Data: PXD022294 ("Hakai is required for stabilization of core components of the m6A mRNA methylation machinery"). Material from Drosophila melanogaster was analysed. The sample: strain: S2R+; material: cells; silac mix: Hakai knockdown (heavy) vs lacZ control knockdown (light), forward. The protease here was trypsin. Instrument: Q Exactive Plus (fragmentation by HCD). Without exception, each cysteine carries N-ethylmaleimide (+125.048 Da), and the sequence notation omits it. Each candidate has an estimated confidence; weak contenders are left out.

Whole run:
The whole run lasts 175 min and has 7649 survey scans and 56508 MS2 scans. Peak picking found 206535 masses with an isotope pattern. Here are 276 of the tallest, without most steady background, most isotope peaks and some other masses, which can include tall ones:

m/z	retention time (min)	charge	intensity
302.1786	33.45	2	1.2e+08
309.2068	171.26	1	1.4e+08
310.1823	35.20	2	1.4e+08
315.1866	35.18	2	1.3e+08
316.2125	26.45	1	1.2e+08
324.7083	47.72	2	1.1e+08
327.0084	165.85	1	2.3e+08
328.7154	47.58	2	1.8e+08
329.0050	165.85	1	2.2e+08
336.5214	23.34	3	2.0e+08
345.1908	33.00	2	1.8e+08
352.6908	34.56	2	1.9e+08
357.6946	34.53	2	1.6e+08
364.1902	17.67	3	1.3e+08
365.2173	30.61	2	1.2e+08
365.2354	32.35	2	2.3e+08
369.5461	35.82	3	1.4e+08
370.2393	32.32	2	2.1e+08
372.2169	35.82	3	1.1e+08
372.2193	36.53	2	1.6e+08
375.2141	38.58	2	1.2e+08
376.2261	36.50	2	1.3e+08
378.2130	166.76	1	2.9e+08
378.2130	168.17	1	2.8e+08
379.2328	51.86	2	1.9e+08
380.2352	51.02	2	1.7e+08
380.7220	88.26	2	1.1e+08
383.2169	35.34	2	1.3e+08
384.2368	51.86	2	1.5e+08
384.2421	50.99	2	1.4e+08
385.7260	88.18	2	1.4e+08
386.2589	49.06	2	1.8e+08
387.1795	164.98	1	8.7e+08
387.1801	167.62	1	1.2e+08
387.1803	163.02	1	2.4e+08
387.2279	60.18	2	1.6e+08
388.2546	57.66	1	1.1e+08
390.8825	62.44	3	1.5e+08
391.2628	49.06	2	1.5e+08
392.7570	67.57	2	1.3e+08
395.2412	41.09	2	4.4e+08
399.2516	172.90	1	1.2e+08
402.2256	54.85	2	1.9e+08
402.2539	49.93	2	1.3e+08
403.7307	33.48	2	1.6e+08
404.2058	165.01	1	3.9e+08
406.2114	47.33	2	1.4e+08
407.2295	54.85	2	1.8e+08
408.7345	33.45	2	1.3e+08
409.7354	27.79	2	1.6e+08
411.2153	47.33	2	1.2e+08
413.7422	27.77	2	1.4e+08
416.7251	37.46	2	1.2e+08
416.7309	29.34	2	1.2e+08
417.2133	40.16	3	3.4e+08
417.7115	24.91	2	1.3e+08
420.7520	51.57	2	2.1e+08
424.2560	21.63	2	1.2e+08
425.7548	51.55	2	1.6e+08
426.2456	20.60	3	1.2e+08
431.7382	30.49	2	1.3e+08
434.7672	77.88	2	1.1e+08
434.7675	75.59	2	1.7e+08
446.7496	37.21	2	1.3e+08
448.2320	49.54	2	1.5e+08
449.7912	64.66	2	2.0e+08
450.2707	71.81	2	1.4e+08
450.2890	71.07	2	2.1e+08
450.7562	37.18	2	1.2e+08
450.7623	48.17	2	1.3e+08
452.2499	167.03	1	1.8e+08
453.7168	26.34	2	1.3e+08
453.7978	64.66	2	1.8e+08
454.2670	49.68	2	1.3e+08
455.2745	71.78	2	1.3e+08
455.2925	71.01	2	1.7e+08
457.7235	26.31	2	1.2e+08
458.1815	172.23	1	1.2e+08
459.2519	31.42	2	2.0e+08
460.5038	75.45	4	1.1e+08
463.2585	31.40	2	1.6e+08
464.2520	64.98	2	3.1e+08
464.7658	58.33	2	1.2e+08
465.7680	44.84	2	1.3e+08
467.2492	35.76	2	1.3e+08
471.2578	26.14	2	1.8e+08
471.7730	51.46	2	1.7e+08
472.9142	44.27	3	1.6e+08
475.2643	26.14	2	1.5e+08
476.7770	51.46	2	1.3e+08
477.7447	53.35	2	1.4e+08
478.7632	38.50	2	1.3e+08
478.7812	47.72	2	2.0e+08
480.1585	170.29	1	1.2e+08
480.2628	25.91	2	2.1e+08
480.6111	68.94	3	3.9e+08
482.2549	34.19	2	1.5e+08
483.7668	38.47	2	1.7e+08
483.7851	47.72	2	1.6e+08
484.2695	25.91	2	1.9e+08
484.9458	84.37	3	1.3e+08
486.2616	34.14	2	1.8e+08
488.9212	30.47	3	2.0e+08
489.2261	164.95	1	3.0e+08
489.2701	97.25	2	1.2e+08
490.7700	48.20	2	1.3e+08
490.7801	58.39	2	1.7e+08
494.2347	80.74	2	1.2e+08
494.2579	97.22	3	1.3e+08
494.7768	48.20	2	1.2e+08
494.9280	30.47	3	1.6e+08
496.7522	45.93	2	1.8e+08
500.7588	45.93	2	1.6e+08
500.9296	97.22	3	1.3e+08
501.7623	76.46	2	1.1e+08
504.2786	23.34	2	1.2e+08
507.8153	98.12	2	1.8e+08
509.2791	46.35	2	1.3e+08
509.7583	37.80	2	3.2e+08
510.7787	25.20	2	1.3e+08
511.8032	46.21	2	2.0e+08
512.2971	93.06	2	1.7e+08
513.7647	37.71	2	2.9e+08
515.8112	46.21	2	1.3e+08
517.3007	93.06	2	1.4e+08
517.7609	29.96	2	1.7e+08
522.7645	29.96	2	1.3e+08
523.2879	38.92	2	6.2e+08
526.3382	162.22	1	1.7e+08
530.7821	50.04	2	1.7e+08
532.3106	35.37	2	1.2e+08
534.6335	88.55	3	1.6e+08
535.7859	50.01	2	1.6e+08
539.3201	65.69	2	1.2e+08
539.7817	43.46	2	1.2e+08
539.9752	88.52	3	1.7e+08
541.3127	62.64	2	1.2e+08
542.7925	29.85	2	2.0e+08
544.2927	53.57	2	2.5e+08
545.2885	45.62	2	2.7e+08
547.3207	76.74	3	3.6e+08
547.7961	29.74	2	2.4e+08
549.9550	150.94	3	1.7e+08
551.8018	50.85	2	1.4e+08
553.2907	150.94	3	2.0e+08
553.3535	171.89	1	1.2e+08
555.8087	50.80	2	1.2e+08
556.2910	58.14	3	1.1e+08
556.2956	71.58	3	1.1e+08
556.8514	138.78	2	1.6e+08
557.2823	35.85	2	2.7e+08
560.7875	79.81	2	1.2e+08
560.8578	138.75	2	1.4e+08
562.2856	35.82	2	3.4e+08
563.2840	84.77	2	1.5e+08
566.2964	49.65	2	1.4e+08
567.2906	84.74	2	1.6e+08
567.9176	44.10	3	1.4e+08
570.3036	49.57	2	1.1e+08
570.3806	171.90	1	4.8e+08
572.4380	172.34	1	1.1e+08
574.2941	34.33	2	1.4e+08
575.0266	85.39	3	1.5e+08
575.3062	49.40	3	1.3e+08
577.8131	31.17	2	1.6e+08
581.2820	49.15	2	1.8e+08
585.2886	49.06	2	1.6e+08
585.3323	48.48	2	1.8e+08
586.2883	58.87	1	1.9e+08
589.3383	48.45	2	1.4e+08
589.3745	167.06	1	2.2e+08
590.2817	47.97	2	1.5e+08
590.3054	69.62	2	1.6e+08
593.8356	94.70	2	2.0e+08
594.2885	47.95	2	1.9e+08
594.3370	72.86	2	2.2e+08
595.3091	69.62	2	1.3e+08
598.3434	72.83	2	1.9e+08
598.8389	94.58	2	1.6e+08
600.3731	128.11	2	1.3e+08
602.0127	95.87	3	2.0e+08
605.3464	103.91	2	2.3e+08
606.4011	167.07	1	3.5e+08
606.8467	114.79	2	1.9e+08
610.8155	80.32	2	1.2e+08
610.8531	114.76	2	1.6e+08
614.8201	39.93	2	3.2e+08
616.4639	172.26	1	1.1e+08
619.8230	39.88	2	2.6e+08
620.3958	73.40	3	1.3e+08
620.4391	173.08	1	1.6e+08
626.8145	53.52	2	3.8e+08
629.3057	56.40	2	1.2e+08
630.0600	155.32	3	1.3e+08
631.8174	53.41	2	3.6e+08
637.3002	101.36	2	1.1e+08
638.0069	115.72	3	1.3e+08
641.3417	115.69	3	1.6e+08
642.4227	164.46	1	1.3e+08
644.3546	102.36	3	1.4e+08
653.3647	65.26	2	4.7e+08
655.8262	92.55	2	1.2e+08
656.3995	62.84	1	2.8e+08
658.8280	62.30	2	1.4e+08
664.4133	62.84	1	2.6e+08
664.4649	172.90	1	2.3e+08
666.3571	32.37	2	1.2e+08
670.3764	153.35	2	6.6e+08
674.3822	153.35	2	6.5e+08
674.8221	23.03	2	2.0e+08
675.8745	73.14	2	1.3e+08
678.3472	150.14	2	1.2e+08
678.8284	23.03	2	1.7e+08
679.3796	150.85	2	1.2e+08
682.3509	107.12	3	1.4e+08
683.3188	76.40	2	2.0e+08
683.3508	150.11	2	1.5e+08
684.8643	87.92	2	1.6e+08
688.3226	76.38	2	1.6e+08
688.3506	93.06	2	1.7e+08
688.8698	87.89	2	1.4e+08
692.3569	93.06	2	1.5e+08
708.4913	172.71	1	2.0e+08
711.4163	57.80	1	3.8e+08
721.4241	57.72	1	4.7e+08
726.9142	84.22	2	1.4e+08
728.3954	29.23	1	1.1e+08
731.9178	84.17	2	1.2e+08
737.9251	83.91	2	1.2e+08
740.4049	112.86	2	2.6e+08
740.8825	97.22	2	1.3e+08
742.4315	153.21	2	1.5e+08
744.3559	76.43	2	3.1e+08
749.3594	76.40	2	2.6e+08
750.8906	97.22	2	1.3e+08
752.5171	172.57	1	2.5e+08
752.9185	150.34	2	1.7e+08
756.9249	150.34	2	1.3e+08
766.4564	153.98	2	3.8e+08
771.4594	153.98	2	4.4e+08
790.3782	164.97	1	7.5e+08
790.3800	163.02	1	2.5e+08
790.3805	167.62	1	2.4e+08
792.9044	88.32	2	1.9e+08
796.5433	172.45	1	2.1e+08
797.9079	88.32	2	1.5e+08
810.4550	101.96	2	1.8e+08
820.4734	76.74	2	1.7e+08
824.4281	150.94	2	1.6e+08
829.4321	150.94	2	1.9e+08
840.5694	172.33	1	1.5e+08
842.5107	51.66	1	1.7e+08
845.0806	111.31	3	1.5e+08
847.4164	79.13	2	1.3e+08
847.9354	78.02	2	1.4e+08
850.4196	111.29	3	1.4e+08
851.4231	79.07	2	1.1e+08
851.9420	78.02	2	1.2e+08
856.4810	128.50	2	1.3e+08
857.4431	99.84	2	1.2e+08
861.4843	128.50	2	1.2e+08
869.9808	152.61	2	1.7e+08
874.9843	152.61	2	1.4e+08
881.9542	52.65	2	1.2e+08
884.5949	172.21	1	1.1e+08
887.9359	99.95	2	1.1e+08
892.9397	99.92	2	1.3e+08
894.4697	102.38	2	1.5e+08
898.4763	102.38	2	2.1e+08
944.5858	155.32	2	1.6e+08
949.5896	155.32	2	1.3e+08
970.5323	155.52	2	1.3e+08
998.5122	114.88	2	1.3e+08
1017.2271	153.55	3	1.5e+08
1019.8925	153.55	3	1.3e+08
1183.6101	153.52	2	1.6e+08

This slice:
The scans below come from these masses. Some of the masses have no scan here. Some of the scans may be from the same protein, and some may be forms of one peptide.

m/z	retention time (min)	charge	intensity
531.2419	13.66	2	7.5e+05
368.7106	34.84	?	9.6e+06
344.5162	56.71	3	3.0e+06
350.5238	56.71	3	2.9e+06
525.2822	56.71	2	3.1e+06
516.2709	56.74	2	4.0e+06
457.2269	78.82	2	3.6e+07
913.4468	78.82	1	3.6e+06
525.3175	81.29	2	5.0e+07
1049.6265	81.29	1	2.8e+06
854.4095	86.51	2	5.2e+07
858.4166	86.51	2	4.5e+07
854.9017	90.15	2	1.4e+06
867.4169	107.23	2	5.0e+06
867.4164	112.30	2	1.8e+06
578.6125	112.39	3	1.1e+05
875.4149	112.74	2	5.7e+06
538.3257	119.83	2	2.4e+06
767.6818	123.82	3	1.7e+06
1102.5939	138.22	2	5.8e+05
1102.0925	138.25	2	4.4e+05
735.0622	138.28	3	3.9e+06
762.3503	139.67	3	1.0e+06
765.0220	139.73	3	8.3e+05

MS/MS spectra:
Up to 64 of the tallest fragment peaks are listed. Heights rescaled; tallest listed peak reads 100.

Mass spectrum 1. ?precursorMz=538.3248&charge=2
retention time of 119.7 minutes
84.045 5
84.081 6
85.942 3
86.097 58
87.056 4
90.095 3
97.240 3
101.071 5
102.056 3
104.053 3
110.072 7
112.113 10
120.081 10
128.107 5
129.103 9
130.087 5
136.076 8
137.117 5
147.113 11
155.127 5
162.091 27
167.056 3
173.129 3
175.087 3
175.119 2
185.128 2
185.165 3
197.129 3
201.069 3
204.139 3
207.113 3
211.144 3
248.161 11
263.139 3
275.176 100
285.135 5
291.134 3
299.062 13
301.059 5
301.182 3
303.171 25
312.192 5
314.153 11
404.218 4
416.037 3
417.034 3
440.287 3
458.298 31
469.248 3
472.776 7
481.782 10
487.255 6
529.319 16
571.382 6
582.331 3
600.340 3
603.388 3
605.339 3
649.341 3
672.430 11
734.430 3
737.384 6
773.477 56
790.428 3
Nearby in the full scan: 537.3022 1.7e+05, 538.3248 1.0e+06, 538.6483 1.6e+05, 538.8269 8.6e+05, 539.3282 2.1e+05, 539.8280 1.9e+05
Ion assignments: K-NH3 immonium (84.081) | L/I immonium (86.097) | a1 (112.113) | y1-H2O (129.103) | y1-NH3 (130.087) | Y immonium (136.076) | y1 (147.113) | LP internal (211.144) | y2 (248.161) | a2 (275.176) | b2 (303.171) | TLP internal (312.192) | b3 (404.218) | y4-H2O (440.287) | y4 (458.298) | b4-H2O (487.255) | parent-H2O^2+ (529.319) | y5 (571.382) | b5-H2O (600.340) | y6 (672.430) | y7 (773.477)
Possible identities: {"[+26.0157]-LYTTLPLTK": 0.80}
Source protein: Eukaryotic translation initiation factor 3 subunit L (eIF3l, Q9VTU4), if the peptide is right

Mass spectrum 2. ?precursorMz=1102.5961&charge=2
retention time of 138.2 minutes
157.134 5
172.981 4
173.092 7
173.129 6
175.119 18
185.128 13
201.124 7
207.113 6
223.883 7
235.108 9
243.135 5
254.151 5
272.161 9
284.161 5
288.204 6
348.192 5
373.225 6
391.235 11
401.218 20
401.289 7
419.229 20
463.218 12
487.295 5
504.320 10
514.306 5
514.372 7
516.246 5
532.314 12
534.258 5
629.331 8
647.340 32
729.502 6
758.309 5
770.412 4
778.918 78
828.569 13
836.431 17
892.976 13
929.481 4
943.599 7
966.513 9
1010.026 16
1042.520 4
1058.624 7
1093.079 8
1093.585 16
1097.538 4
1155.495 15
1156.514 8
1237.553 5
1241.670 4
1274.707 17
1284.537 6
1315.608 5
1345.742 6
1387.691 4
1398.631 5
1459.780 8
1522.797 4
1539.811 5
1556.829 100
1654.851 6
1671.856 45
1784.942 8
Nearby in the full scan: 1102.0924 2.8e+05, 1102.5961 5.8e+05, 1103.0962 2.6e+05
Ion assignments: a2 (157.134) | y1 (175.119) | b2 (185.128) | SF-CO internal (207.113) | SF internal (235.108) | b3-H2O (254.151) | b3 (272.161) | y2 (288.204) | SFI internal (348.192) | a4 (391.235) | b4-H2O (401.218) | y3 (401.289) | b4 (419.229) | SFID internal (463.218) | a5 (504.320) | b5-H2O (514.306) | y4 (514.372) | b5 (532.314) | b6-H2O (629.331) | b6 (647.340) | y6 (729.502) | y14-NH3^2+ (770.412) | y14^2+ (778.918) | y7 (828.569) | y15^2+ (836.431) | y16^2+ (892.976) | b9 (929.481) | y8 (943.599) | y17^2+ (966.513) | y18^2+ (1010.026) | y9 (1058.624) | parent-H2O^2+ (1093.079) | parent-NH3^2+ (1093.585) | y11 (1274.707) | y12 (1345.742) | y13 (1459.780) | y14-NH3 (1539.811) | y14 (1556.829) | y15-NH3 (1654.851) | y15 (1671.856) | y16 (1784.942)
Possible identities: {"LASFIDPNASEDDVSKLLIR at M+1": 0.90}
Source protein: Eukaryotic translation initiation factor 3 subunit L (eIF3l, Q9VTU4)

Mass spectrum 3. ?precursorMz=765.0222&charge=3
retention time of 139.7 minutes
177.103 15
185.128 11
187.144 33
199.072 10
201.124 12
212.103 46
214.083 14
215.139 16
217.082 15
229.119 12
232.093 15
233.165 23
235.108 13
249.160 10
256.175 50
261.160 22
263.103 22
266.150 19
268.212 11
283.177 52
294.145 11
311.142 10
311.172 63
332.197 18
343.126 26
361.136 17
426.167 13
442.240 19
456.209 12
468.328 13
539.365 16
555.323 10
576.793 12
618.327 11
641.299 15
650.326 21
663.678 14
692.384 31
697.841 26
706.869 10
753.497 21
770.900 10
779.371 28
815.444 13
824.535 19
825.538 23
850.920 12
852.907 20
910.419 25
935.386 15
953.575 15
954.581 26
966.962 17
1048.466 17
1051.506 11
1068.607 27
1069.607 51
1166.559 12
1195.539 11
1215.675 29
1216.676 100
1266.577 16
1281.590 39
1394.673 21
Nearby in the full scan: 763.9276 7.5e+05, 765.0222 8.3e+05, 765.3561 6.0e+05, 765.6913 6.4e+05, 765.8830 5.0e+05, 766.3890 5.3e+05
Ion assignments: b3-H2O (214.083) | b3 (232.093) | y2 (256.175) | b4-H2O (343.126) | b4 (361.136) | DFY internal (426.167) | y4 (442.240) | b5-H2O (456.209) | y5 (555.323) | y11^2+ (641.299) | y6 (692.384) | y12^2+ (697.841) | y13^2+ (779.371) | y14^2+ (852.907) | y15^2+ (910.419) | y16^2+ (966.962) | y10 (1166.559) | y11 (1281.590) | y12 (1394.673)
Possible identities: {"SGSELDFYIDDDMIHIADTK[+8.0142]": 0.99}
Source protein: Eukaryotic translation initiation factor 3 subunit L (eIF3l, Q9VTU4)

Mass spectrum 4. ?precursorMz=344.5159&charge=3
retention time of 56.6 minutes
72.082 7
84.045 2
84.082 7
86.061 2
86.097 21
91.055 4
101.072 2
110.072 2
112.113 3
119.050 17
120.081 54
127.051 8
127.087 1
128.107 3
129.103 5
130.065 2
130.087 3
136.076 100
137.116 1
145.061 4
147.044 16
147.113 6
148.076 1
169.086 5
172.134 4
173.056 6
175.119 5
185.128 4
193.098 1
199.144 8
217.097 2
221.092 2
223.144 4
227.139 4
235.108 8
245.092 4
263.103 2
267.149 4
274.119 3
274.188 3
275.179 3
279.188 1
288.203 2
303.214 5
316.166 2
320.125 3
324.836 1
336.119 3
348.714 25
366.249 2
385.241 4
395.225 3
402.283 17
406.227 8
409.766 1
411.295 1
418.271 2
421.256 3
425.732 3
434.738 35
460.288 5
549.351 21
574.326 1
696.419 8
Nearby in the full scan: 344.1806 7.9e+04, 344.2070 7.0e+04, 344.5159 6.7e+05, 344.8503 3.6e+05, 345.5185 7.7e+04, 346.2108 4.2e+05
Ion assignments: V immonium (72.082) | K-NH3 immonium (84.082) | F immonium (120.081) | y1-H2O (129.103) | y1-NH3 (130.087) | Y immonium (136.076) | GD-CO internal (145.061) | y1 (147.113) | GD internal (173.056) | a2 (193.098) | b2 (221.092) | DF-CO internal (235.108) | DF internal (263.103) | y4^2+ (275.179) | y2 (303.214) | GDF internal (320.125) | b3 (336.119) | y5^2+ (348.714) | y3 (402.283) | y6^2+ (406.227) | y7-H2O^2+ (425.732) | y7^2+ (434.738) | y4 (549.351) | y5 (696.419)
Possible identities: {"YGDFFVRK": 0.99}
Source protein: Eukaryotic translation initiation factor 3 subunit L (eIF3l, Q9VTU4)

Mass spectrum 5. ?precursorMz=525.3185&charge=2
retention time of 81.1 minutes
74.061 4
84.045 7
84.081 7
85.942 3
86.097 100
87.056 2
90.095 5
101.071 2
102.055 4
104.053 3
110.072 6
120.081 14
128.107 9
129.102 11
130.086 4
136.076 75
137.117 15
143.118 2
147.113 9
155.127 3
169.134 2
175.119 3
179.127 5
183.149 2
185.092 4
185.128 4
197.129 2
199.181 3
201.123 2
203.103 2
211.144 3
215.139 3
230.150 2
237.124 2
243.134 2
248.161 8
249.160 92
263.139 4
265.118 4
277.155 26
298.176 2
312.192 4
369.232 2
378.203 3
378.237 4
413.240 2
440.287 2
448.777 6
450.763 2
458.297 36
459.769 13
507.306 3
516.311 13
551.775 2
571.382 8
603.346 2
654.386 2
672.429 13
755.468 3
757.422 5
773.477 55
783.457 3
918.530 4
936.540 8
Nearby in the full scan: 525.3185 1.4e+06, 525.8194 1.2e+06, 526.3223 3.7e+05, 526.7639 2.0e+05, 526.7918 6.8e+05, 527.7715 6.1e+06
Ion assignments: T immonium (74.061) | K-NH3 immonium (84.081) | L/I immonium (86.097) | y1-H2O (129.102) | y1-NH3 (130.086) | Y immonium (136.076) | y1 (147.113) | LP-CO internal (183.149) | TT-H2O internal (185.092) | TL-H2O internal (197.129) | TT internal (203.103) | LP internal (211.144) | TL internal (215.139) | y2-H2O (230.150) | YT-CO internal (237.124) | y2 (248.161) | a2 (249.160) | YT internal (265.118) | b2 (277.155) | TLP internal (312.192) | b3 (378.203) | y7-H2O^2+ (378.237) | TTLP internal (413.240) | y4-H2O (440.287) | y4 (458.297) | y8-H2O^2+ (459.769) | parent-H2O^2+ (516.311) | y5 (571.382) | y6 (672.429) | y7-H2O (755.468) | y7 (773.477) | y8-H2O (918.530) | y8 (936.540)
Possible identities: {"LYTTLPLTK": 0.99}
Source protein: Eukaryotic translation initiation factor 3 subunit L (eIF3l, Q9VTU4)

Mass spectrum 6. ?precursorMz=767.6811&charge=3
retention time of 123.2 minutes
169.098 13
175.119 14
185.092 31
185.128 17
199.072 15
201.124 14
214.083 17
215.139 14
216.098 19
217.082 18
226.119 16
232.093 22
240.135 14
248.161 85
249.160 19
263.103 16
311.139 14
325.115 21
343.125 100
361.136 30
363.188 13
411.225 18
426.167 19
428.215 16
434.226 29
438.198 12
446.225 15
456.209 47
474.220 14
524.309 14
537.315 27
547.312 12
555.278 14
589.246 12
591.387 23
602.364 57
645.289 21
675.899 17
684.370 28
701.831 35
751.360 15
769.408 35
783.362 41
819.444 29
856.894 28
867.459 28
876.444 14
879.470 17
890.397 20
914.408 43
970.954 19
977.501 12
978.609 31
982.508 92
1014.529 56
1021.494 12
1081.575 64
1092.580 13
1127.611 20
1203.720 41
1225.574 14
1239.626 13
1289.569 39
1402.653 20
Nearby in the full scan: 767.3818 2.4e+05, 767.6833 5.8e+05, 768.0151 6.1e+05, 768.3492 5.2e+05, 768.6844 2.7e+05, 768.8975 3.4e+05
Against scan 3, the neutral mass is about 7.98 Da heavier. Recurring here: that scan's b3 and b4. Shifted by that mass, divided by the ion's charge: that scan's y11 to 1289.569, y11^2+ to 645.289, y12 to 1402.653, y12^2+ to 701.831, y13^2+ to 783.362.
Ion assignments: b3-H2O (214.083) | b3 (232.093) | y2 (248.161) | b4-H2O (343.125) | b4 (361.136) | y3 (363.188) | DFY internal (426.167) | y4 (434.226) | a5 (446.225) | b5-H2O (456.209) | b5 (474.220) | y5 (547.312) | b6 (589.246) | y11^2+ (645.289) | y6 (684.370) | y12^2+ (701.831) | y13-CH4SO^2+ (751.360) | y13^2+ (783.362) | y14^2+ (856.894) | y15^2+ (914.408) | y16^2+ (970.954) | y11-CH4SO (1225.574) | y11 (1289.569) | y12 (1402.653)
Possible identities: {"SGSELDFYIDDDM[+15.9949]IHIADTK": 0.99}
Source protein: Eukaryotic translation initiation factor 3 subunit L (eIF3l, Q9VTU4)

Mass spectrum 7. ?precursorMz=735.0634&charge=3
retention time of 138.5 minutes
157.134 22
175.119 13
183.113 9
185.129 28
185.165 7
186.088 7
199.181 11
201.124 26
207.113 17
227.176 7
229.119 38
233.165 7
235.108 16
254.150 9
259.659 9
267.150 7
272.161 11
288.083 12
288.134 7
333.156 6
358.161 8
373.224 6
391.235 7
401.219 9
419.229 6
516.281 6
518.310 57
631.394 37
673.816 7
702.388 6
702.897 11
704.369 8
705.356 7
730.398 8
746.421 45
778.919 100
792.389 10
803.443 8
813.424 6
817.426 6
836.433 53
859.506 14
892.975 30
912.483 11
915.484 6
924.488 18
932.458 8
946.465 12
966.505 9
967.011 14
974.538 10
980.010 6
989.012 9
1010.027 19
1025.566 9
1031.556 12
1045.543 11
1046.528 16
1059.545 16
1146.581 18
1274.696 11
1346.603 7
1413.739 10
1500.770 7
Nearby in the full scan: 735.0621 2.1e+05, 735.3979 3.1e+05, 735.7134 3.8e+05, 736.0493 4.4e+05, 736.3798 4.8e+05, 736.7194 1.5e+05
Ion assignments: a2 (157.134) | y1 (175.119) | b2 (185.129) | b3-H2O (254.150) | b3 (272.161) | a4 (391.235) | b4-H2O (401.219) | b4 (419.229) | y13^2+ (730.398) | y14^2+ (778.919) | y15^2+ (836.433) | y16^2+ (892.975) | y17^2+ (966.505) | y17^2+ iso1 (967.011) | y18^2+ (1010.027) | y19^2+ (1045.543) | y11 (1274.696)
Possible identities: {"LASFIDPNASEDDVSKLLIR": 0.90}
Source protein: Eukaryotic translation initiation factor 3 subunit L (eIF3l, Q9VTU4)

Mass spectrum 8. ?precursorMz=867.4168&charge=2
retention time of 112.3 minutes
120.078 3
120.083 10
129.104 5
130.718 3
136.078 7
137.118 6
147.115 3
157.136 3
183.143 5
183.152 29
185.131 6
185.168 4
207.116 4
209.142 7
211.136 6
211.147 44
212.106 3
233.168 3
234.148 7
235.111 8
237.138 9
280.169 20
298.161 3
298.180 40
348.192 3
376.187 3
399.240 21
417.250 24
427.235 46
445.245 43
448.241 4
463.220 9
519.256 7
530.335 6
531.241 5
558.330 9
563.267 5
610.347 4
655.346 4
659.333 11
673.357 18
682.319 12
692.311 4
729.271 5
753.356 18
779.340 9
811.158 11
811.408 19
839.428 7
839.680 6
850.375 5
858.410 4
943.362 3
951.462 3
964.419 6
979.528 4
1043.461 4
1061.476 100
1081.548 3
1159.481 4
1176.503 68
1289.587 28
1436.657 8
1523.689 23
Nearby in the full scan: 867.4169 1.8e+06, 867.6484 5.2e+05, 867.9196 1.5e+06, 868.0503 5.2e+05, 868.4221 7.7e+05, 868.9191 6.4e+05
Ion assignments: F immonium (120.083) | y1 (147.115) | a2 (183.152) | b2 (211.147) | y2 (234.148) | b3-H2O (280.169) | b3 (298.180) | SFI internal (348.192) | FID internal (376.187) | a4 (417.250) | b4-H2O (427.235) | b4 (445.245) | y4 (448.241) | SFID internal (463.220) | a5 (530.335) | y10^2+ (531.241) | b5 (558.330) | y5 (563.267) | b6-H2O (655.346) | b6 (673.357) | y6 (692.311) | y7 (779.340) | y8 (850.375) | parent-H2O^2+ (858.410) | y9 (964.419) | y10-H2O (1043.461) | y10 (1061.476) | y11-NH3 (1159.481) | y11 (1176.503) | y12 (1289.587) | y13 (1436.657) | y14 (1523.689)
Possible identities: {"[+26.0157]-LASFIDPNASEDDVSK": 0.85}
Source protein: Eukaryotic translation initiation factor 3 subunit L (eIF3l, Q9VTU4)

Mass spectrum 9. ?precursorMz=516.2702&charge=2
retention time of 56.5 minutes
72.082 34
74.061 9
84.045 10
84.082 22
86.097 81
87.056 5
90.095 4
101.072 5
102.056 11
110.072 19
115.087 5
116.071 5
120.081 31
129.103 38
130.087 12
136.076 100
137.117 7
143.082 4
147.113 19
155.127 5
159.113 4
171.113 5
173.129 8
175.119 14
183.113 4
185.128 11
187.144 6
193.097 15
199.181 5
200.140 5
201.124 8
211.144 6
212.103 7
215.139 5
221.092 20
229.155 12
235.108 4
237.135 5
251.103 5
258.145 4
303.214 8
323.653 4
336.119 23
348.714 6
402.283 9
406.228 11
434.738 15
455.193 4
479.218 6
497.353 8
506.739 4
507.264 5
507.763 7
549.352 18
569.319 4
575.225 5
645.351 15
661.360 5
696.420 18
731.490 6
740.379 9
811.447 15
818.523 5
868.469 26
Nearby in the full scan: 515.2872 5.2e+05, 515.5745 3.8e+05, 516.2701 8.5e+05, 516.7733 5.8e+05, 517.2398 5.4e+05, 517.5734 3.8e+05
Same neutral mass as scan 4, in a different charge state and at about the same time. Shared peaks include scan 4's y1, y2, y3, y4, y5, y5^2+, y6^2+ and y7^2+.
Ion assignments: V immonium (72.082) | K-NH3 immonium (84.082) | F immonium (120.081) | y1-H2O (129.103) | y1-NH3 (130.087) | Y immonium (136.076) | y1 (147.113) | a2 (193.097) | b2 (221.092) | y2 (303.214) | b3 (336.119) | y5^2+ (348.714) | y3 (402.283) | y6^2+ (406.228) | y7^2+ (434.738) | parent-H2O^2+ (507.264) | y4 (549.352) | y5 (696.420) | y6 (811.447) | y7 (868.469)
Possible identities: {"YGDFFVRK": 0.99}
Source protein: Eukaryotic translation initiation factor 3 subunit L (eIF3l, Q9VTU4)

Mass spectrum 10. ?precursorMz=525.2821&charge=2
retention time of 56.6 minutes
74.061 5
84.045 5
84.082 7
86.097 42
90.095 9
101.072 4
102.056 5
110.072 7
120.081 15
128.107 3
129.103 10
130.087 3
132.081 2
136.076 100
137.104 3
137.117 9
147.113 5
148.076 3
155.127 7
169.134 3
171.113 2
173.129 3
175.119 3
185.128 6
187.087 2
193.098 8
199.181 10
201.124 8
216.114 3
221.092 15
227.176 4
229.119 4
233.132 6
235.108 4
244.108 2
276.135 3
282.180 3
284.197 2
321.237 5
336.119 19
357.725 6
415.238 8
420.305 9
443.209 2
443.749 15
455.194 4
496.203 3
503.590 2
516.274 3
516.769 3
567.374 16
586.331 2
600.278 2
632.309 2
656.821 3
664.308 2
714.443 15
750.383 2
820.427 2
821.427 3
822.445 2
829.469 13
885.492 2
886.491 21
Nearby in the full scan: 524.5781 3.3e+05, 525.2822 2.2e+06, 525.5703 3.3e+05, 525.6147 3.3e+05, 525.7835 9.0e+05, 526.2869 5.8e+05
Relative to scan 4, this peptide measures about 18.02 Da heavier. Shared peaks include scan 4's b2 and b3. Shifted by that mass, divided by the ion's charge: that scan's y2 to 321.237, y3 to 420.305, y4 to 567.374, y5 to 714.443, y5^2+ to 357.725.
Ion assignments: F immonium (120.081) | Y immonium (136.076) | y1-H2O (137.117) | y1 (155.127) | a2 (193.098) | b2 (221.092) | y2 (321.237) | b3 (336.119) | y5^2+ (357.725) | y6^2+ (415.238) | y3 (420.305) | y7^2+ (443.749) | parent-H2O^2+ (516.274) | parent-NH3^2+ (516.769) | y4 (567.374) | y5 (714.443) | y6 (829.469) | y7 (886.491)
Possible identities: {"YGDFFVR[+10.0083]K[+8.0142]": 0.99}
Source protein: Eukaryotic translation initiation factor 3 subunit L (eIF3l, Q9VTU4)

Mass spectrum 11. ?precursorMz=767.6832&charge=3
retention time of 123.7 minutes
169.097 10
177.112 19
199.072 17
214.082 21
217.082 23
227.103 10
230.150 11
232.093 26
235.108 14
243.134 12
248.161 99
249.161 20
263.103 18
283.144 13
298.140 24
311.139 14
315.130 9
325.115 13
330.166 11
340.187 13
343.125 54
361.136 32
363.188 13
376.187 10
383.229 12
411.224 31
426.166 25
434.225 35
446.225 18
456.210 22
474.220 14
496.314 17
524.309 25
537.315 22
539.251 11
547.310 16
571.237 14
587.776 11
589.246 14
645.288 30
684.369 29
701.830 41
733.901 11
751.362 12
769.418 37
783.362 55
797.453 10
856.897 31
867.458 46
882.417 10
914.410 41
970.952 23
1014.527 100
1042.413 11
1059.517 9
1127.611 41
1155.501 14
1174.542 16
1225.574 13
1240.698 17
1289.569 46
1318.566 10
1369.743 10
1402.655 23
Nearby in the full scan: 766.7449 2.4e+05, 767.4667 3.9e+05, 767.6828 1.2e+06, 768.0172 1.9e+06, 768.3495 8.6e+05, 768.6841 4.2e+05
The same precursor as scan 6. Shared peaks include scan 6's y11, y11^2+, y12, y12^2+, y13^2+, y14^2+, y15^2+ and y16^2+.
Ion assignments: SE-H2O internal (199.072) | b3-H2O (214.082) | SE internal (217.082) | y2-H2O (230.150) | b3 (232.093) | DF-CO internal (235.108) | EL internal (243.134) | y2 (248.161) | DF internal (263.103) | FY-CO internal (283.144) | FY internal (311.139) | SEL internal (330.166) | b4-H2O (343.125) | b4 (361.136) | y3 (363.188) | LDF internal (376.187) | DFY internal (426.166) | y4 (434.225) | a5 (446.225) | b5-H2O (456.210) | b5 (474.220) | LDFY internal (539.251) | y5 (547.310) | b6-H2O (571.237) | y10^2+ (587.776) | b6 (589.246) | y11^2+ (645.288) | y6 (684.369) | y12^2+ (701.830) | y13-CH4SO^2+ (751.362) | y13^2+ (783.362) | y7 (797.453) | y14^2+ (856.897) | y15-CH4SO^2+ (882.417) | y15^2+ (914.410) | y16^2+ (970.952) | y9 (1059.517) | y10 (1174.542) | y11-CH4SO (1225.574) | y11 (1289.569) | y12 (1402.655)
Possible identities: {"SGSELDFYIDDDM[+15.9949]IHIADTK": 0.99}
Source protein: Eukaryotic translation initiation factor 3 subunit L (eIF3l, Q9VTU4)

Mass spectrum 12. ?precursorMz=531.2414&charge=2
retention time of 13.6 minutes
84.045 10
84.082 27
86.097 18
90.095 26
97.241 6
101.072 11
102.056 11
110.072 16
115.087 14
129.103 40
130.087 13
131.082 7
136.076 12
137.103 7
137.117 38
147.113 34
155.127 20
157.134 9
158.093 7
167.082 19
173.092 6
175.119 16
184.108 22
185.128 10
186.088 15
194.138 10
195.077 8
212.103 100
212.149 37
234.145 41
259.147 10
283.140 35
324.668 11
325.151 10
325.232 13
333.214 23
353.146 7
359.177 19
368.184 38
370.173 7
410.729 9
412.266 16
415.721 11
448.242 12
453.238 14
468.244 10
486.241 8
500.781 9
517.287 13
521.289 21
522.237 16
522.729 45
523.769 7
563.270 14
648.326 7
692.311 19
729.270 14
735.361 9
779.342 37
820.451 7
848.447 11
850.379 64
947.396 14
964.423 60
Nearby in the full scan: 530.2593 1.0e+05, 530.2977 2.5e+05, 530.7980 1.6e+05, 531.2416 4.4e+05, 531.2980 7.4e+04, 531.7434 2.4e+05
Compared with scan 8, the neutral mass is about 672.35 Da lighter. The peaks in common include scan 8's y1, y2, y4, y5, y6, y7, y8 and y9.
Ion assignments: E-H2O immonium (84.045) | K-NH3 immonium (84.082) | E immonium (102.056) | y1-H2O (129.103) | y1-NH3 (130.087) | y1 (147.113) | NA-CO internal (158.093) | a2 (184.108) | NA internal (186.088) | b2-NH3 (195.077) | b2 (212.103) | y2 (234.145) | b3 (283.140) | y3 (333.214) | b4-NH3 (353.146) | b4 (370.173) | y4 (448.242) | parent-H2O^2+ (522.237) | parent-NH3^2+ (522.729) | y5 (563.270) | y6 (692.311) | b7 (729.270) | y7 (779.342) | y8 (850.379) | y9-NH3 (947.396) | y9 (964.423)
Possible identities: {"PNASEDDVSK": 0.99}
Source protein: Eukaryotic translation initiation factor 3 subunit L (eIF3l, Q9VTU4)

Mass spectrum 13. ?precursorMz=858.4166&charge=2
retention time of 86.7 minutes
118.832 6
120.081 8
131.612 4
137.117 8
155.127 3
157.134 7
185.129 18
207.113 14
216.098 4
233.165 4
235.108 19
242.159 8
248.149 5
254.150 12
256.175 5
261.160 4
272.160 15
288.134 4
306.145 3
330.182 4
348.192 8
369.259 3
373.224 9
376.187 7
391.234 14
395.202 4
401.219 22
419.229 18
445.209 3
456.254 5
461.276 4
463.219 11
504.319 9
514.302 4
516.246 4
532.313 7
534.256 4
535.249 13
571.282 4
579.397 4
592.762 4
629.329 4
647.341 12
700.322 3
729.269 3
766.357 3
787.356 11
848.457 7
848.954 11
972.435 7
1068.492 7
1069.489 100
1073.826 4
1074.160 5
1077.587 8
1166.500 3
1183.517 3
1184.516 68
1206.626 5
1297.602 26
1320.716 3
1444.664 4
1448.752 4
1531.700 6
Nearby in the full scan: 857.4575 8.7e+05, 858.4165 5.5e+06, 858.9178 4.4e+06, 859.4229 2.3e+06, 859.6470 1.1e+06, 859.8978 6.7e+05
Relative to scan 7, the neutral mass is about 487.35 Da lighter. Shared peaks include that scan's b2, b3 and b4. Moved by the same mass, divided by the ion's charge: scan 7's y11 to 787.356 (y7 here), y14^2+ to 535.249 (y10^2+ here), y15^2+ to 592.762 (y11^2+ here), y18^2+ to 766.357 (y14^2+ here).
Ion assignments: F immonium (120.081) | y1-H2O (137.117) | y1 (155.127) | a2 (157.134) | b2 (185.129) | SF-CO internal (207.113) | FI-CO internal (233.165) | SF internal (235.108) | y2 (242.159) | b3-H2O (254.150) | FI internal (261.160) | b3 (272.160) | ASF-H2O internal (288.134) | ASF internal (306.145) | SFI-H2O internal (330.182) | SFI internal (348.192) | FID internal (376.187) | a4 (391.234) | b4-H2O (401.219) | b4 (419.229) | y4 (456.254) | SFID internal (463.219) | a5 (504.319) | b5-H2O (514.302) | b5 (532.313) | y10^2+ (535.249) | y5 (571.282) | y11^2+ (592.762) | b6-H2O (629.329) | b6 (647.341) | y6 (700.322) | y14^2+ (766.357) | y7 (787.356) | y9 (972.435) | y10 (1069.489) | y11-H2O (1166.500) | y11 (1184.516) | y12 (1297.602) | y13 (1444.664) | y14 (1531.700)
Possible identities: {"LASFIDPNASEDDVSK[+8.0142]": 0.99}
Source protein: Eukaryotic translation initiation factor 3 subunit L (eIF3l, Q9VTU4)

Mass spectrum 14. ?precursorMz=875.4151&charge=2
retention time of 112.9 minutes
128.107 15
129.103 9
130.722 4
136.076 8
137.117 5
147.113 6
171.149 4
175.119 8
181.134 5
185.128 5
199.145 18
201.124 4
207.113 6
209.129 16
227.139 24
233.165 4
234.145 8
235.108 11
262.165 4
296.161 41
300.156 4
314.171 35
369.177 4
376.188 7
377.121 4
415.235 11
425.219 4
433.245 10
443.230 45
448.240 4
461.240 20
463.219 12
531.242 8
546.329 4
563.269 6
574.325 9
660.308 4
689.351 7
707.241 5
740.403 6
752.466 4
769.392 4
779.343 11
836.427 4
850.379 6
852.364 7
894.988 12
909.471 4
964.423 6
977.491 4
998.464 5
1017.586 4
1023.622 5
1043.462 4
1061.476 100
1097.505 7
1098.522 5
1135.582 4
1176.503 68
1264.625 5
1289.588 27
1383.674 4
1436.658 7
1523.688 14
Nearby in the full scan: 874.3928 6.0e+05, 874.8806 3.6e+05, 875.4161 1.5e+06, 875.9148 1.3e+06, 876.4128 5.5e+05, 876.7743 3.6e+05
Compared with scan 8, this peptide measures about 16.00 Da heavier. Shared peaks include scan 8's y8, y9, y10, y10^2+, y11, y12, y13 and y14. Shifted by that mass: scan 8's b2 to 227.139, b3 to 314.171, b4 to 461.240, b5 to 574.325, b6 to 689.351.
Ion assignments: a1 (128.107) | y1-H2O (129.103) | y1 (147.113) | a2 (199.145) | SF-CO internal (207.113) | b2-H2O (209.129) | b2 (227.139) | y2 (234.145) | SF internal (235.108) | b3-H2O (296.161) | b3 (314.171) | FID internal (376.188) | a4 (433.245) | b4-H2O (443.230) | y4 (448.240) | b4 (461.240) | SFID internal (463.219) | y10^2+ (531.242) | a5 (546.329) | y5 (563.269) | b5 (574.325) | b6 (689.351) | y7 (779.343) | y8 (850.379) | y9 (964.423) | y10-H2O (1043.462) | y10 (1061.476) | y11 (1176.503) | y12 (1289.588) | y13 (1436.658) | y14 (1523.688)
Possible identities: {"[+42.0106]-LASFIDPNASEDDVSK": 0.85}
Source protein: Eukaryotic translation initiation factor 3 subunit L (eIF3l, Q9VTU4)

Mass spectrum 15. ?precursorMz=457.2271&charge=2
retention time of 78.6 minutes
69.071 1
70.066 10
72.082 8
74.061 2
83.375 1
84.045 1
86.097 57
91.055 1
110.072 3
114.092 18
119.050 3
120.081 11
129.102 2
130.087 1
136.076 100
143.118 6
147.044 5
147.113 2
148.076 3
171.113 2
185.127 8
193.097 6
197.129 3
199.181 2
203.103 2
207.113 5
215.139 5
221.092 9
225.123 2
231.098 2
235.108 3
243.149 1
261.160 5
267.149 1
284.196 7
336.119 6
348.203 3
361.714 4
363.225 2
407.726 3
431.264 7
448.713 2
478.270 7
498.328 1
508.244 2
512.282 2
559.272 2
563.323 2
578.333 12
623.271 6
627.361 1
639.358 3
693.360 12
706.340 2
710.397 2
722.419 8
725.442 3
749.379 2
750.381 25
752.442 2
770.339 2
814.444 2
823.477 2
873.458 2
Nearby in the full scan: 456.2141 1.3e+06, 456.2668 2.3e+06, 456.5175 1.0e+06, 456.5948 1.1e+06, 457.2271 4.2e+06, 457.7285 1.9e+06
Compared with scan 9, the neutral mass is about 118.09 Da lighter. Recurring here: scan 9's b2 and b3. Shifted by that mass: scan 9's y2 to 185.127 (y1 here), y3 to 284.196 (y2 here), y4 to 431.264 (y3 here), y5 to 578.333 (y4 here), y6 to 693.360 (y5 here).
Ion assignments: V immonium (72.082) | F immonium (120.081) | Y immonium (136.076) | y1 (185.127) | a2 (193.097) | b2 (221.092) | y2 (284.196) | b3 (336.119) | y3 (431.264) | parent-NH3^2+ (448.713) | y4 (578.333) | y5 (693.360) | y6 (750.381)
Possible identities: {"YGDFFVR[+10.0083]": 0.99}
Source protein: Eukaryotic translation initiation factor 3 subunit L (eIF3l, Q9VTU4)

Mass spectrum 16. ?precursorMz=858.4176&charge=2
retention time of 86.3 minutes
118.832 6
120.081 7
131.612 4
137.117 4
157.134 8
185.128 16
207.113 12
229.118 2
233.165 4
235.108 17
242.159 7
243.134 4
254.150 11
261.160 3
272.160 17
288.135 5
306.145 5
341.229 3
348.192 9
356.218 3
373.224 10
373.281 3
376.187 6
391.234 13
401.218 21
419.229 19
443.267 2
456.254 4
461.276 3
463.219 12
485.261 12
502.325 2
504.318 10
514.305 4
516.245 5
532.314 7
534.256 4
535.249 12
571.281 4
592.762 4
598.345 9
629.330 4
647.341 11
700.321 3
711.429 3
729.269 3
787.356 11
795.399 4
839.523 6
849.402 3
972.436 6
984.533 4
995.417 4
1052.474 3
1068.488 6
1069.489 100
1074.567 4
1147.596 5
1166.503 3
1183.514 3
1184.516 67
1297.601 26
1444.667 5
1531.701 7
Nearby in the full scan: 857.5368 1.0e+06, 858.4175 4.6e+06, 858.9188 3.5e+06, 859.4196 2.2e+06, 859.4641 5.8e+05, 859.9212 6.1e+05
Same precursor as scan 13 and at about the same time. Shared peaks include scan 13's y9, y10, y10^2+, y11, y11^2+, y12, y13 and y14.
Ion assignments: F immonium (120.081) | y1-H2O (137.117) | a2 (157.134) | b2 (185.128) | SF-CO internal (207.113) | ID internal (229.118) | FI-CO internal (233.165) | SF internal (235.108) | y2 (242.159) | b3-H2O (254.150) | FI internal (261.160) | b3 (272.160) | ASF-H2O internal (288.135) | ASF internal (306.145) | y3 (341.229) | SFI internal (348.192) | FID internal (376.187) | a4 (391.234) | b4-H2O (401.218) | b4 (419.229) | y4 (456.254) | SFID internal (463.219) | a5 (504.318) | b5-H2O (514.305) | b5 (532.314) | y10^2+ (535.249) | y5 (571.281) | y11^2+ (592.762) | b6-H2O (629.330) | b6 (647.341) | y6 (700.321) | y7 (787.356) | parent-H2O^2+ (849.402) | y9 (972.436) | y10 (1069.489) | y11-H2O (1166.503) | y11 (1184.516) | y12 (1297.601) | y13 (1444.667) | y14 (1531.701)
Possible identities: {"LASFIDPNASEDDVSK[+8.0142]": 0.99}
Source protein: Eukaryotic translation initiation factor 3 subunit L (eIF3l, Q9VTU4)

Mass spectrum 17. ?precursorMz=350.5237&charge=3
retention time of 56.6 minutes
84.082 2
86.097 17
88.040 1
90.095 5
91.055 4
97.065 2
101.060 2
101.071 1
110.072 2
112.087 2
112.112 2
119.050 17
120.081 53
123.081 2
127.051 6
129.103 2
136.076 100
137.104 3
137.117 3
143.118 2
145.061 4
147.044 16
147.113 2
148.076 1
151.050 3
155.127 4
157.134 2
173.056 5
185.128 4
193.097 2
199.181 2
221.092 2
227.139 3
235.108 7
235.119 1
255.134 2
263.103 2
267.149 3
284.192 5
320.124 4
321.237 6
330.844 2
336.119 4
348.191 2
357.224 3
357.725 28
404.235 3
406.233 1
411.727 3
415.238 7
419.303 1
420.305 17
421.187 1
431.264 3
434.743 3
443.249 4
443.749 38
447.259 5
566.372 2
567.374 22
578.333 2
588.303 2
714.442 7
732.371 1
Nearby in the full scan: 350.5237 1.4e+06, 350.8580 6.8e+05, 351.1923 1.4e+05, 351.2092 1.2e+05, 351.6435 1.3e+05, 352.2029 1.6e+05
The same neutral mass as scan 10, at another charge and at about the same time. Recurring here: scan 10's y1, y2, y3, y4, y5, y5^2+, y6^2+ and y7^2+.
Ion assignments: D immonium (88.040) | F immonium (120.081) | Y immonium (136.076) | y1-H2O (137.117) | GD-CO internal (145.061) | y1 (155.127) | GD internal (173.056) | a2 (193.097) | b2 (221.092) | DF-CO internal (235.108) | DF internal (263.103) | y4^2+ (284.192) | GDF internal (320.124) | y2 (321.237) | b3 (336.119) | y5^2+ (357.725) | y6-H2O^2+ (406.233) | y6^2+ (415.238) | y3 (420.305) | y7-H2O^2+ (434.743) | y7^2+ (443.749) | y4 (567.374) | y5 (714.442)
Possible identities: {"YGDFFVR[+10.0083]K[+8.0142]": 0.99}
Source protein: Eukaryotic translation initiation factor 3 subunit L (eIF3l, Q9VTU4)

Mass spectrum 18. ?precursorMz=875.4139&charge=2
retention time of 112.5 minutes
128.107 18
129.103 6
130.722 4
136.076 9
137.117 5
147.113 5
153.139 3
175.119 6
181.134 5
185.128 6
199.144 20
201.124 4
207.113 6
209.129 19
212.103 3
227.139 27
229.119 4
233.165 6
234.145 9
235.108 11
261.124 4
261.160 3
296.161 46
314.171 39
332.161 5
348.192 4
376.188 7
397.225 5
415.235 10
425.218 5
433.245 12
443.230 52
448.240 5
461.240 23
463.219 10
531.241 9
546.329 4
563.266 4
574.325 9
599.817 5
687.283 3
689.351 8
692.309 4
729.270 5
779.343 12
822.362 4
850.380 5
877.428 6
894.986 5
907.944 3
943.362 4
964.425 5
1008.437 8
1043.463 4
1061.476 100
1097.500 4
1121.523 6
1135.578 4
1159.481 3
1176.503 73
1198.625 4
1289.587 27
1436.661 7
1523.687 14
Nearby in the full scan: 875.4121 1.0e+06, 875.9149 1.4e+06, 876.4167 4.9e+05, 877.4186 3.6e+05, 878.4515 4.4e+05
Same precursor as scan 14 and at about the same time. Shared peaks include that scan's y8, y9, y10, y10^2+, y11, y12, y13 and y14.
Ion assignments: a1 (128.107) | y1-H2O (129.103) | y1 (147.113) | a2 (199.144) | ID-CO internal (201.124) | SF-CO internal (207.113) | b2-H2O (209.129) | PN internal (212.103) | b2 (227.139) | ID internal (229.119) | FI-CO internal (233.165) | y2 (234.145) | SF internal (235.108) | FI internal (261.160) | b3-H2O (296.161) | b3 (314.171) | SFI internal (348.192) | FID internal (376.188) | a4 (433.245) | b4-H2O (443.230) | y4 (448.240) | b4 (461.240) | SFID internal (463.219) | y10^2+ (531.241) | a5 (546.329) | y5 (563.266) | b5 (574.325) | b6 (689.351) | y6 (692.309) | y7 (779.343) | y8 (850.380) | y9 (964.425) | y10-H2O (1043.463) | y10 (1061.476) | y11-NH3 (1159.481) | y11 (1176.503) | y12 (1289.587) | y13 (1436.661) | y14 (1523.687)
Possible identities: {"[+42.0106]-LASFIDPNASEDDVSK": 0.90}
Source protein: Eukaryotic translation initiation factor 3 subunit L (eIF3l, Q9VTU4)

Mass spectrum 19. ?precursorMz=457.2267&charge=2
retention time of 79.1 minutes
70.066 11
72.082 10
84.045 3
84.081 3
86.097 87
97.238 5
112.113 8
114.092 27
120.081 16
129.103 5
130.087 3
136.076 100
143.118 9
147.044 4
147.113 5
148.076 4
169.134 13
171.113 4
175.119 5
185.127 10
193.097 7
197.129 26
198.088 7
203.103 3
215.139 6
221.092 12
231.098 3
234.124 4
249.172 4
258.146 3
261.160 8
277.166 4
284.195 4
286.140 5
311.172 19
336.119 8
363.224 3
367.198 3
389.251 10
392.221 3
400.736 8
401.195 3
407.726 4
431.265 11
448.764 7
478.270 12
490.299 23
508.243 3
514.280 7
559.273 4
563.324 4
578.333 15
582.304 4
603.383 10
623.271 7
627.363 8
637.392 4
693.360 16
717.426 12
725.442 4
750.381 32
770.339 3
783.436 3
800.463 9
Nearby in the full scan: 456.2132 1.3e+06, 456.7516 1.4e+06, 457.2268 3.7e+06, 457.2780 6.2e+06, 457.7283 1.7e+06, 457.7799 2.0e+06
The same precursor as scan 15 and at about the same time. Recurring here: scan 15's b2, b3, y1, y2, y3, y4, y5 and y6.
Ion assignments: V immonium (72.082) | F immonium (120.081) | Y immonium (136.076) | y1 (185.127) | a2 (193.097) | b2 (221.092) | y2 (284.195) | b3 (336.119) | y3 (431.265) | y4 (578.333) | y5 (693.360) | y6 (750.381)
Possible identities: {"YGDFFVR[+10.0083]": 0.99}
Source protein: Eukaryotic translation initiation factor 3 subunit L (eIF3l, Q9VTU4)

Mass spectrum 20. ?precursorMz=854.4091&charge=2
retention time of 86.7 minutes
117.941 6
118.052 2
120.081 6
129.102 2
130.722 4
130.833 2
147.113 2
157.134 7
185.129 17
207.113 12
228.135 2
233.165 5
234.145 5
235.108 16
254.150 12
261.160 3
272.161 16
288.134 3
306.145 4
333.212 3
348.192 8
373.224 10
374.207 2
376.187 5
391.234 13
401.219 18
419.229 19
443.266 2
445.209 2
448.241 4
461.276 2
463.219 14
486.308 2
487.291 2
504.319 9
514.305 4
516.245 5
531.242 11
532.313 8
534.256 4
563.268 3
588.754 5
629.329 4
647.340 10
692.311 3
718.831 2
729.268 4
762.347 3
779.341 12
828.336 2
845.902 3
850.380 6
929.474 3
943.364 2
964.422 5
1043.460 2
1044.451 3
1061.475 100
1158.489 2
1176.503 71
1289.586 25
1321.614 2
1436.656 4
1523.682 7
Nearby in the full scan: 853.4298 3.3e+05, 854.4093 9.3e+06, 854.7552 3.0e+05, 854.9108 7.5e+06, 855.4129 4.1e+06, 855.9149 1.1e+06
Compared with scan 13, this peptide measures about 8.02 Da lighter. Recurring here: that scan's b2, b3, b4, b5 and b6. Shifted by that mass: that scan's y1 to 147.113, y2 to 234.145, y4 to 448.241, y5 to 563.268, y6 to 692.311.
Ion assignments: F immonium (120.081) | y1-H2O (129.102) | y1 (147.113) | a2 (157.134) | b2 (185.129) | SF-CO internal (207.113) | FI-CO internal (233.165) | y2 (234.145) | SF internal (235.108) | b3-H2O (254.150) | FI internal (261.160) | b3 (272.161) | ASF-H2O internal (288.134) | ASF internal (306.145) | y3 (333.212) | SFI internal (348.192) | FID internal (376.187) | a4 (391.234) | b4-H2O (401.219) | b4 (419.229) | y4 (448.241) | SFID internal (463.219) | a5 (504.319) | b5-H2O (514.305) | y10^2+ (531.242) | b5 (532.313) | y5 (563.268) | y11^2+ (588.754) | b6-H2O (629.329) | b6 (647.340) | y6 (692.311) | y13^2+ (718.831) | y14^2+ (762.347) | y7 (779.341) | parent-NH3^2+ (845.902) | y8 (850.380) | b9 (929.474) | y9 (964.422) | y10-H2O (1043.460) | y10-NH3 (1044.451) | y10 (1061.475) | y11-H2O (1158.489) | y11 (1176.503) | y12 (1289.586) | y13 (1436.656) | y14 (1523.682)
Possible identities: {"LASFIDPNASEDDVSK": 0.99}
Source protein: Eukaryotic translation initiation factor 3 subunit L (eIF3l, Q9VTU4)

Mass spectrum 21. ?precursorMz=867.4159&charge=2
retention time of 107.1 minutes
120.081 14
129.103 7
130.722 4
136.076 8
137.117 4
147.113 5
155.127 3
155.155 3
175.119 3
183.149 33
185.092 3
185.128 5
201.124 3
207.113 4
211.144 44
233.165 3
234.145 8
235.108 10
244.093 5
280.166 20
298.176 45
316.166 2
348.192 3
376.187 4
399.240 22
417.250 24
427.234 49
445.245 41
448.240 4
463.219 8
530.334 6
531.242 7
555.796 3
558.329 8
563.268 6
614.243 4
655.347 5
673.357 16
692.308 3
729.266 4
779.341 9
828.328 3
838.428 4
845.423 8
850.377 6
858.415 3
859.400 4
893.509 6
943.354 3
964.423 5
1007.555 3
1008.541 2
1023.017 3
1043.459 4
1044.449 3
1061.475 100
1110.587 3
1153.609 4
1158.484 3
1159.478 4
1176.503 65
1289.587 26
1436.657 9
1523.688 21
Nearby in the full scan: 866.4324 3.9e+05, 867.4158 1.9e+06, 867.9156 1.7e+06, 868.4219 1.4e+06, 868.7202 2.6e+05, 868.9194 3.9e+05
The same precursor as scan 8, but 5 min earlier. Recurring here: scan 8's y8, y9, y10, y10^2+, y11, y12, y13 and y14.
Ion assignments: F immonium (120.081) | y1-H2O (129.103) | y1 (147.113) | a2 (183.149) | SF-CO internal (207.113) | b2 (211.144) | y2 (234.145) | SF internal (235.108) | b3-H2O (280.166) | b3 (298.176) | SFI internal (348.192) | FID internal (376.187) | a4 (417.250) | b4-H2O (427.234) | b4 (445.245) | y4 (448.240) | SFID internal (463.219) | a5 (530.334) | y10^2+ (531.242) | b5 (558.329) | y5 (563.268) | PNASED internal (614.243) | b6-H2O (655.347) | b6 (673.357) | y6 (692.308) | y7 (779.341) | y8 (850.377) | parent-H2O^2+ (858.415) | y9 (964.423) | y10-H2O (1043.459) | y10-NH3 (1044.449) | y10 (1061.475) | y11-H2O (1158.484) | y11-NH3 (1159.478) | y11 (1176.503) | y12 (1289.587) | y13 (1436.657) | y14 (1523.688)
Possible identities: {"[+26.0157]-LASFIDPNASEDDVSK": 0.90}
Source protein: Eukaryotic translation initiation factor 3 subunit L (eIF3l, Q9VTU4)

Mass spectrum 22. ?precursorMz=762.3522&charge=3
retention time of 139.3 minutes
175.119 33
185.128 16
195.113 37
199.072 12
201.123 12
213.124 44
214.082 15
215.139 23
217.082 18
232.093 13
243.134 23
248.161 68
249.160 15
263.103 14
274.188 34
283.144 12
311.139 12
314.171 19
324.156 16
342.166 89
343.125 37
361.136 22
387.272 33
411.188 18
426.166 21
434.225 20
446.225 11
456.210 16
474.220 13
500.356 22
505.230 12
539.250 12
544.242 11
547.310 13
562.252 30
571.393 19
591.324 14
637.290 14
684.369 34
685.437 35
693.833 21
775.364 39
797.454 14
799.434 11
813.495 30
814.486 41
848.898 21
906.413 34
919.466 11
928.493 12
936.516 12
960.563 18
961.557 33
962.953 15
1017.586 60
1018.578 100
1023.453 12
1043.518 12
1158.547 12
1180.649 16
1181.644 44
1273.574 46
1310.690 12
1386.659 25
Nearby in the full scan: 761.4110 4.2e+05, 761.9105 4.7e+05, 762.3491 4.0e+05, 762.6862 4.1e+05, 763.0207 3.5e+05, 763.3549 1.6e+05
Relative to scan 3, this peptide measures about 8.01 Da lighter. Recurring here: that scan's b3 and b4. Moved by the same mass: scan 3's y2 to 248.161, y4 to 434.225, y5 to 547.310, y6 to 684.369, y10 to 1158.547.
Ion assignments: b3-H2O (214.082) | b3 (232.093) | y2 (248.161) | b4-H2O (343.125) | b4 (361.136) | DFY internal (426.166) | y4 (434.225) | a5 (446.225) | b5-H2O (456.210) | b5 (474.220) | ELDF internal (505.230) | LDFY internal (539.250) | y5 (547.310) | y11^2+ (637.290) | y6 (684.369) | y12^2+ (693.833) | y13^2+ (775.364) | y7 (797.454) | y14^2+ (848.898) | y15^2+ (906.413) | y8 (928.493) | y16^2+ (962.953) | y9 (1043.518) | y10 (1158.547) | y11 (1273.574) | y12 (1386.659)
Possible identities: {"SGSELDFYIDDDMIHIADTK": 0.99}
Source protein: Eukaryotic translation initiation factor 3 subunit L (eIF3l, Q9VTU4)

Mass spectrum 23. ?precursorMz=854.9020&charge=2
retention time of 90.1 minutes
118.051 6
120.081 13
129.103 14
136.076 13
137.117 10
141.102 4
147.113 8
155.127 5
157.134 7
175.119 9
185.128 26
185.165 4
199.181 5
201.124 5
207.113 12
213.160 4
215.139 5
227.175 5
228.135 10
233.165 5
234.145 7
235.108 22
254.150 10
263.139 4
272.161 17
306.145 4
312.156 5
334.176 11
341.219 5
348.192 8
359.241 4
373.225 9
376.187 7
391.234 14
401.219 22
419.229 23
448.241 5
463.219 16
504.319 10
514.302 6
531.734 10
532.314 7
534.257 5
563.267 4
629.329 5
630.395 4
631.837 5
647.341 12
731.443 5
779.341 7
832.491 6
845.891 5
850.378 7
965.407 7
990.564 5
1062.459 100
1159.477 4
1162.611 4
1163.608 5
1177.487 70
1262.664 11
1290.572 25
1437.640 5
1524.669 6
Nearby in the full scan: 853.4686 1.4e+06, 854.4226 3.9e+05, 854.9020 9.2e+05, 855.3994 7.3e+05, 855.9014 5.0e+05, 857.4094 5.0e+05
Against scan 20, the neutral mass is about 0.99 Da heavier. The peaks in common include scan 20's b5, b6, y1, y2, y4, y5, y7 and y8. Moved by the same mass, divided by the ion's charge: scan 20's y9 to 965.407, y10 to 1062.459, y10^2+ to 531.734, y11 to 1177.487, y12 to 1290.572.
Ion assignments: F immonium (120.081) | y1-H2O (129.103) | y1 (147.113) | a2 (157.134) | b2 (185.128) | SF-CO internal (207.113) | y2 (234.145) | SF internal (235.108) | b3-H2O (254.150) | b3 (272.161) | ASF internal (306.145) | SFI internal (348.192) | FID internal (376.187) | a4 (391.234) | b4-H2O (401.219) | b4 (419.229) | y4 (448.241) | SFID internal (463.219) | a5 (504.319) | b5-H2O (514.302) | y10^2+ (531.734) | b5 (532.314) | y5 (563.267) | b6-H2O (629.329) | b6 (647.341) | y7 (779.341) | parent-H2O^2+ (845.891) | y8 (850.378) | y9 (965.407) | y10 (1062.459) | y11-H2O (1159.477) | y11 (1177.487) | y12 (1290.572) | y13 (1437.640) | y14 (1524.669)
Possible identities: {"LASFIDPN[+0.9840]ASEDDVSK": 0.99}
Source protein: Eukaryotic translation initiation factor 3 subunit L (eIF3l, Q9VTU4)

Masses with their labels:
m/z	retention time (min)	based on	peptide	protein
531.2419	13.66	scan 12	PNASEDDVSK	eIF3l
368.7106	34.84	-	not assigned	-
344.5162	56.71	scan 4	YGDFFVRK	eIF3l
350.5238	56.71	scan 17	YGDFFVR[+10.0083]K[+8.0142]	eIF3l
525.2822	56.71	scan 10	YGDFFVR[+10.0083]K[+8.0142]	eIF3l
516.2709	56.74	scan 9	YGDFFVRK	eIF3l
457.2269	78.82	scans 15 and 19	YGDFFVR[+10.0083]	eIF3l
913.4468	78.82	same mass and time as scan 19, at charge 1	YGDFFVR[+10.0083]	eIF3l
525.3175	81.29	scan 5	LYTTLPLTK	eIF3l
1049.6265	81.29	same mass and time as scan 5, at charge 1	LYTTLPLTK	eIF3l
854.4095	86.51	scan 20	LASFIDPNASEDDVSK	eIF3l
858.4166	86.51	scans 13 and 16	LASFIDPNASEDDVSK[+8.0142]	eIF3l
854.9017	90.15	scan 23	LASFIDPN[+0.9840]ASEDDVSK	eIF3l
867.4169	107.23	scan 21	[+26.0157]-LASFIDPNASEDDVSK	eIF3l
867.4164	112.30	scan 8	[+26.0157]-LASFIDPNASEDDVSK	eIF3l
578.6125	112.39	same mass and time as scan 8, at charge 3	[+26.0157]-LASFIDPNASEDDVSK	eIF3l
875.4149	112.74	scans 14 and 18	[+42.0106]-LASFIDPNASEDDVSK	eIF3l
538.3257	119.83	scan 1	[+26.0157]-LYTTLPLTK (uncertain)	eIF3l, if the peptide is right
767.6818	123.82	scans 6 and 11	SGSELDFYIDDDM[+15.9949]IHIADTK	eIF3l
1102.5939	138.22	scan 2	LASFIDPNASEDDVSKLLIR at M+1	eIF3l
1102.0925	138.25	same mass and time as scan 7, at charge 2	LASFIDPNASEDDVSKLLIR	eIF3l
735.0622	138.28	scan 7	LASFIDPNASEDDVSKLLIR	eIF3l
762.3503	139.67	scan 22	SGSELDFYIDDDMIHIADTK	eIF3l
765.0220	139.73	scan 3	SGSELDFYIDDDMIHIADTK[+8.0142]	eIF3l

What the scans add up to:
- Scans 2, 3, 4, 5, 6, 7, 8, 9, 10, 11, 12, 13, 14, 15, 16, 17, 18, 19, 20, 21, 22 and 23: 7 peptides of Eukaryotic translation initiation factor 3 subunit L (eIF3l, Q9VTU4). These scans cover residues 438-466, 492-511 and 516-523 of its 539 residues. Scan 1 may belong here too.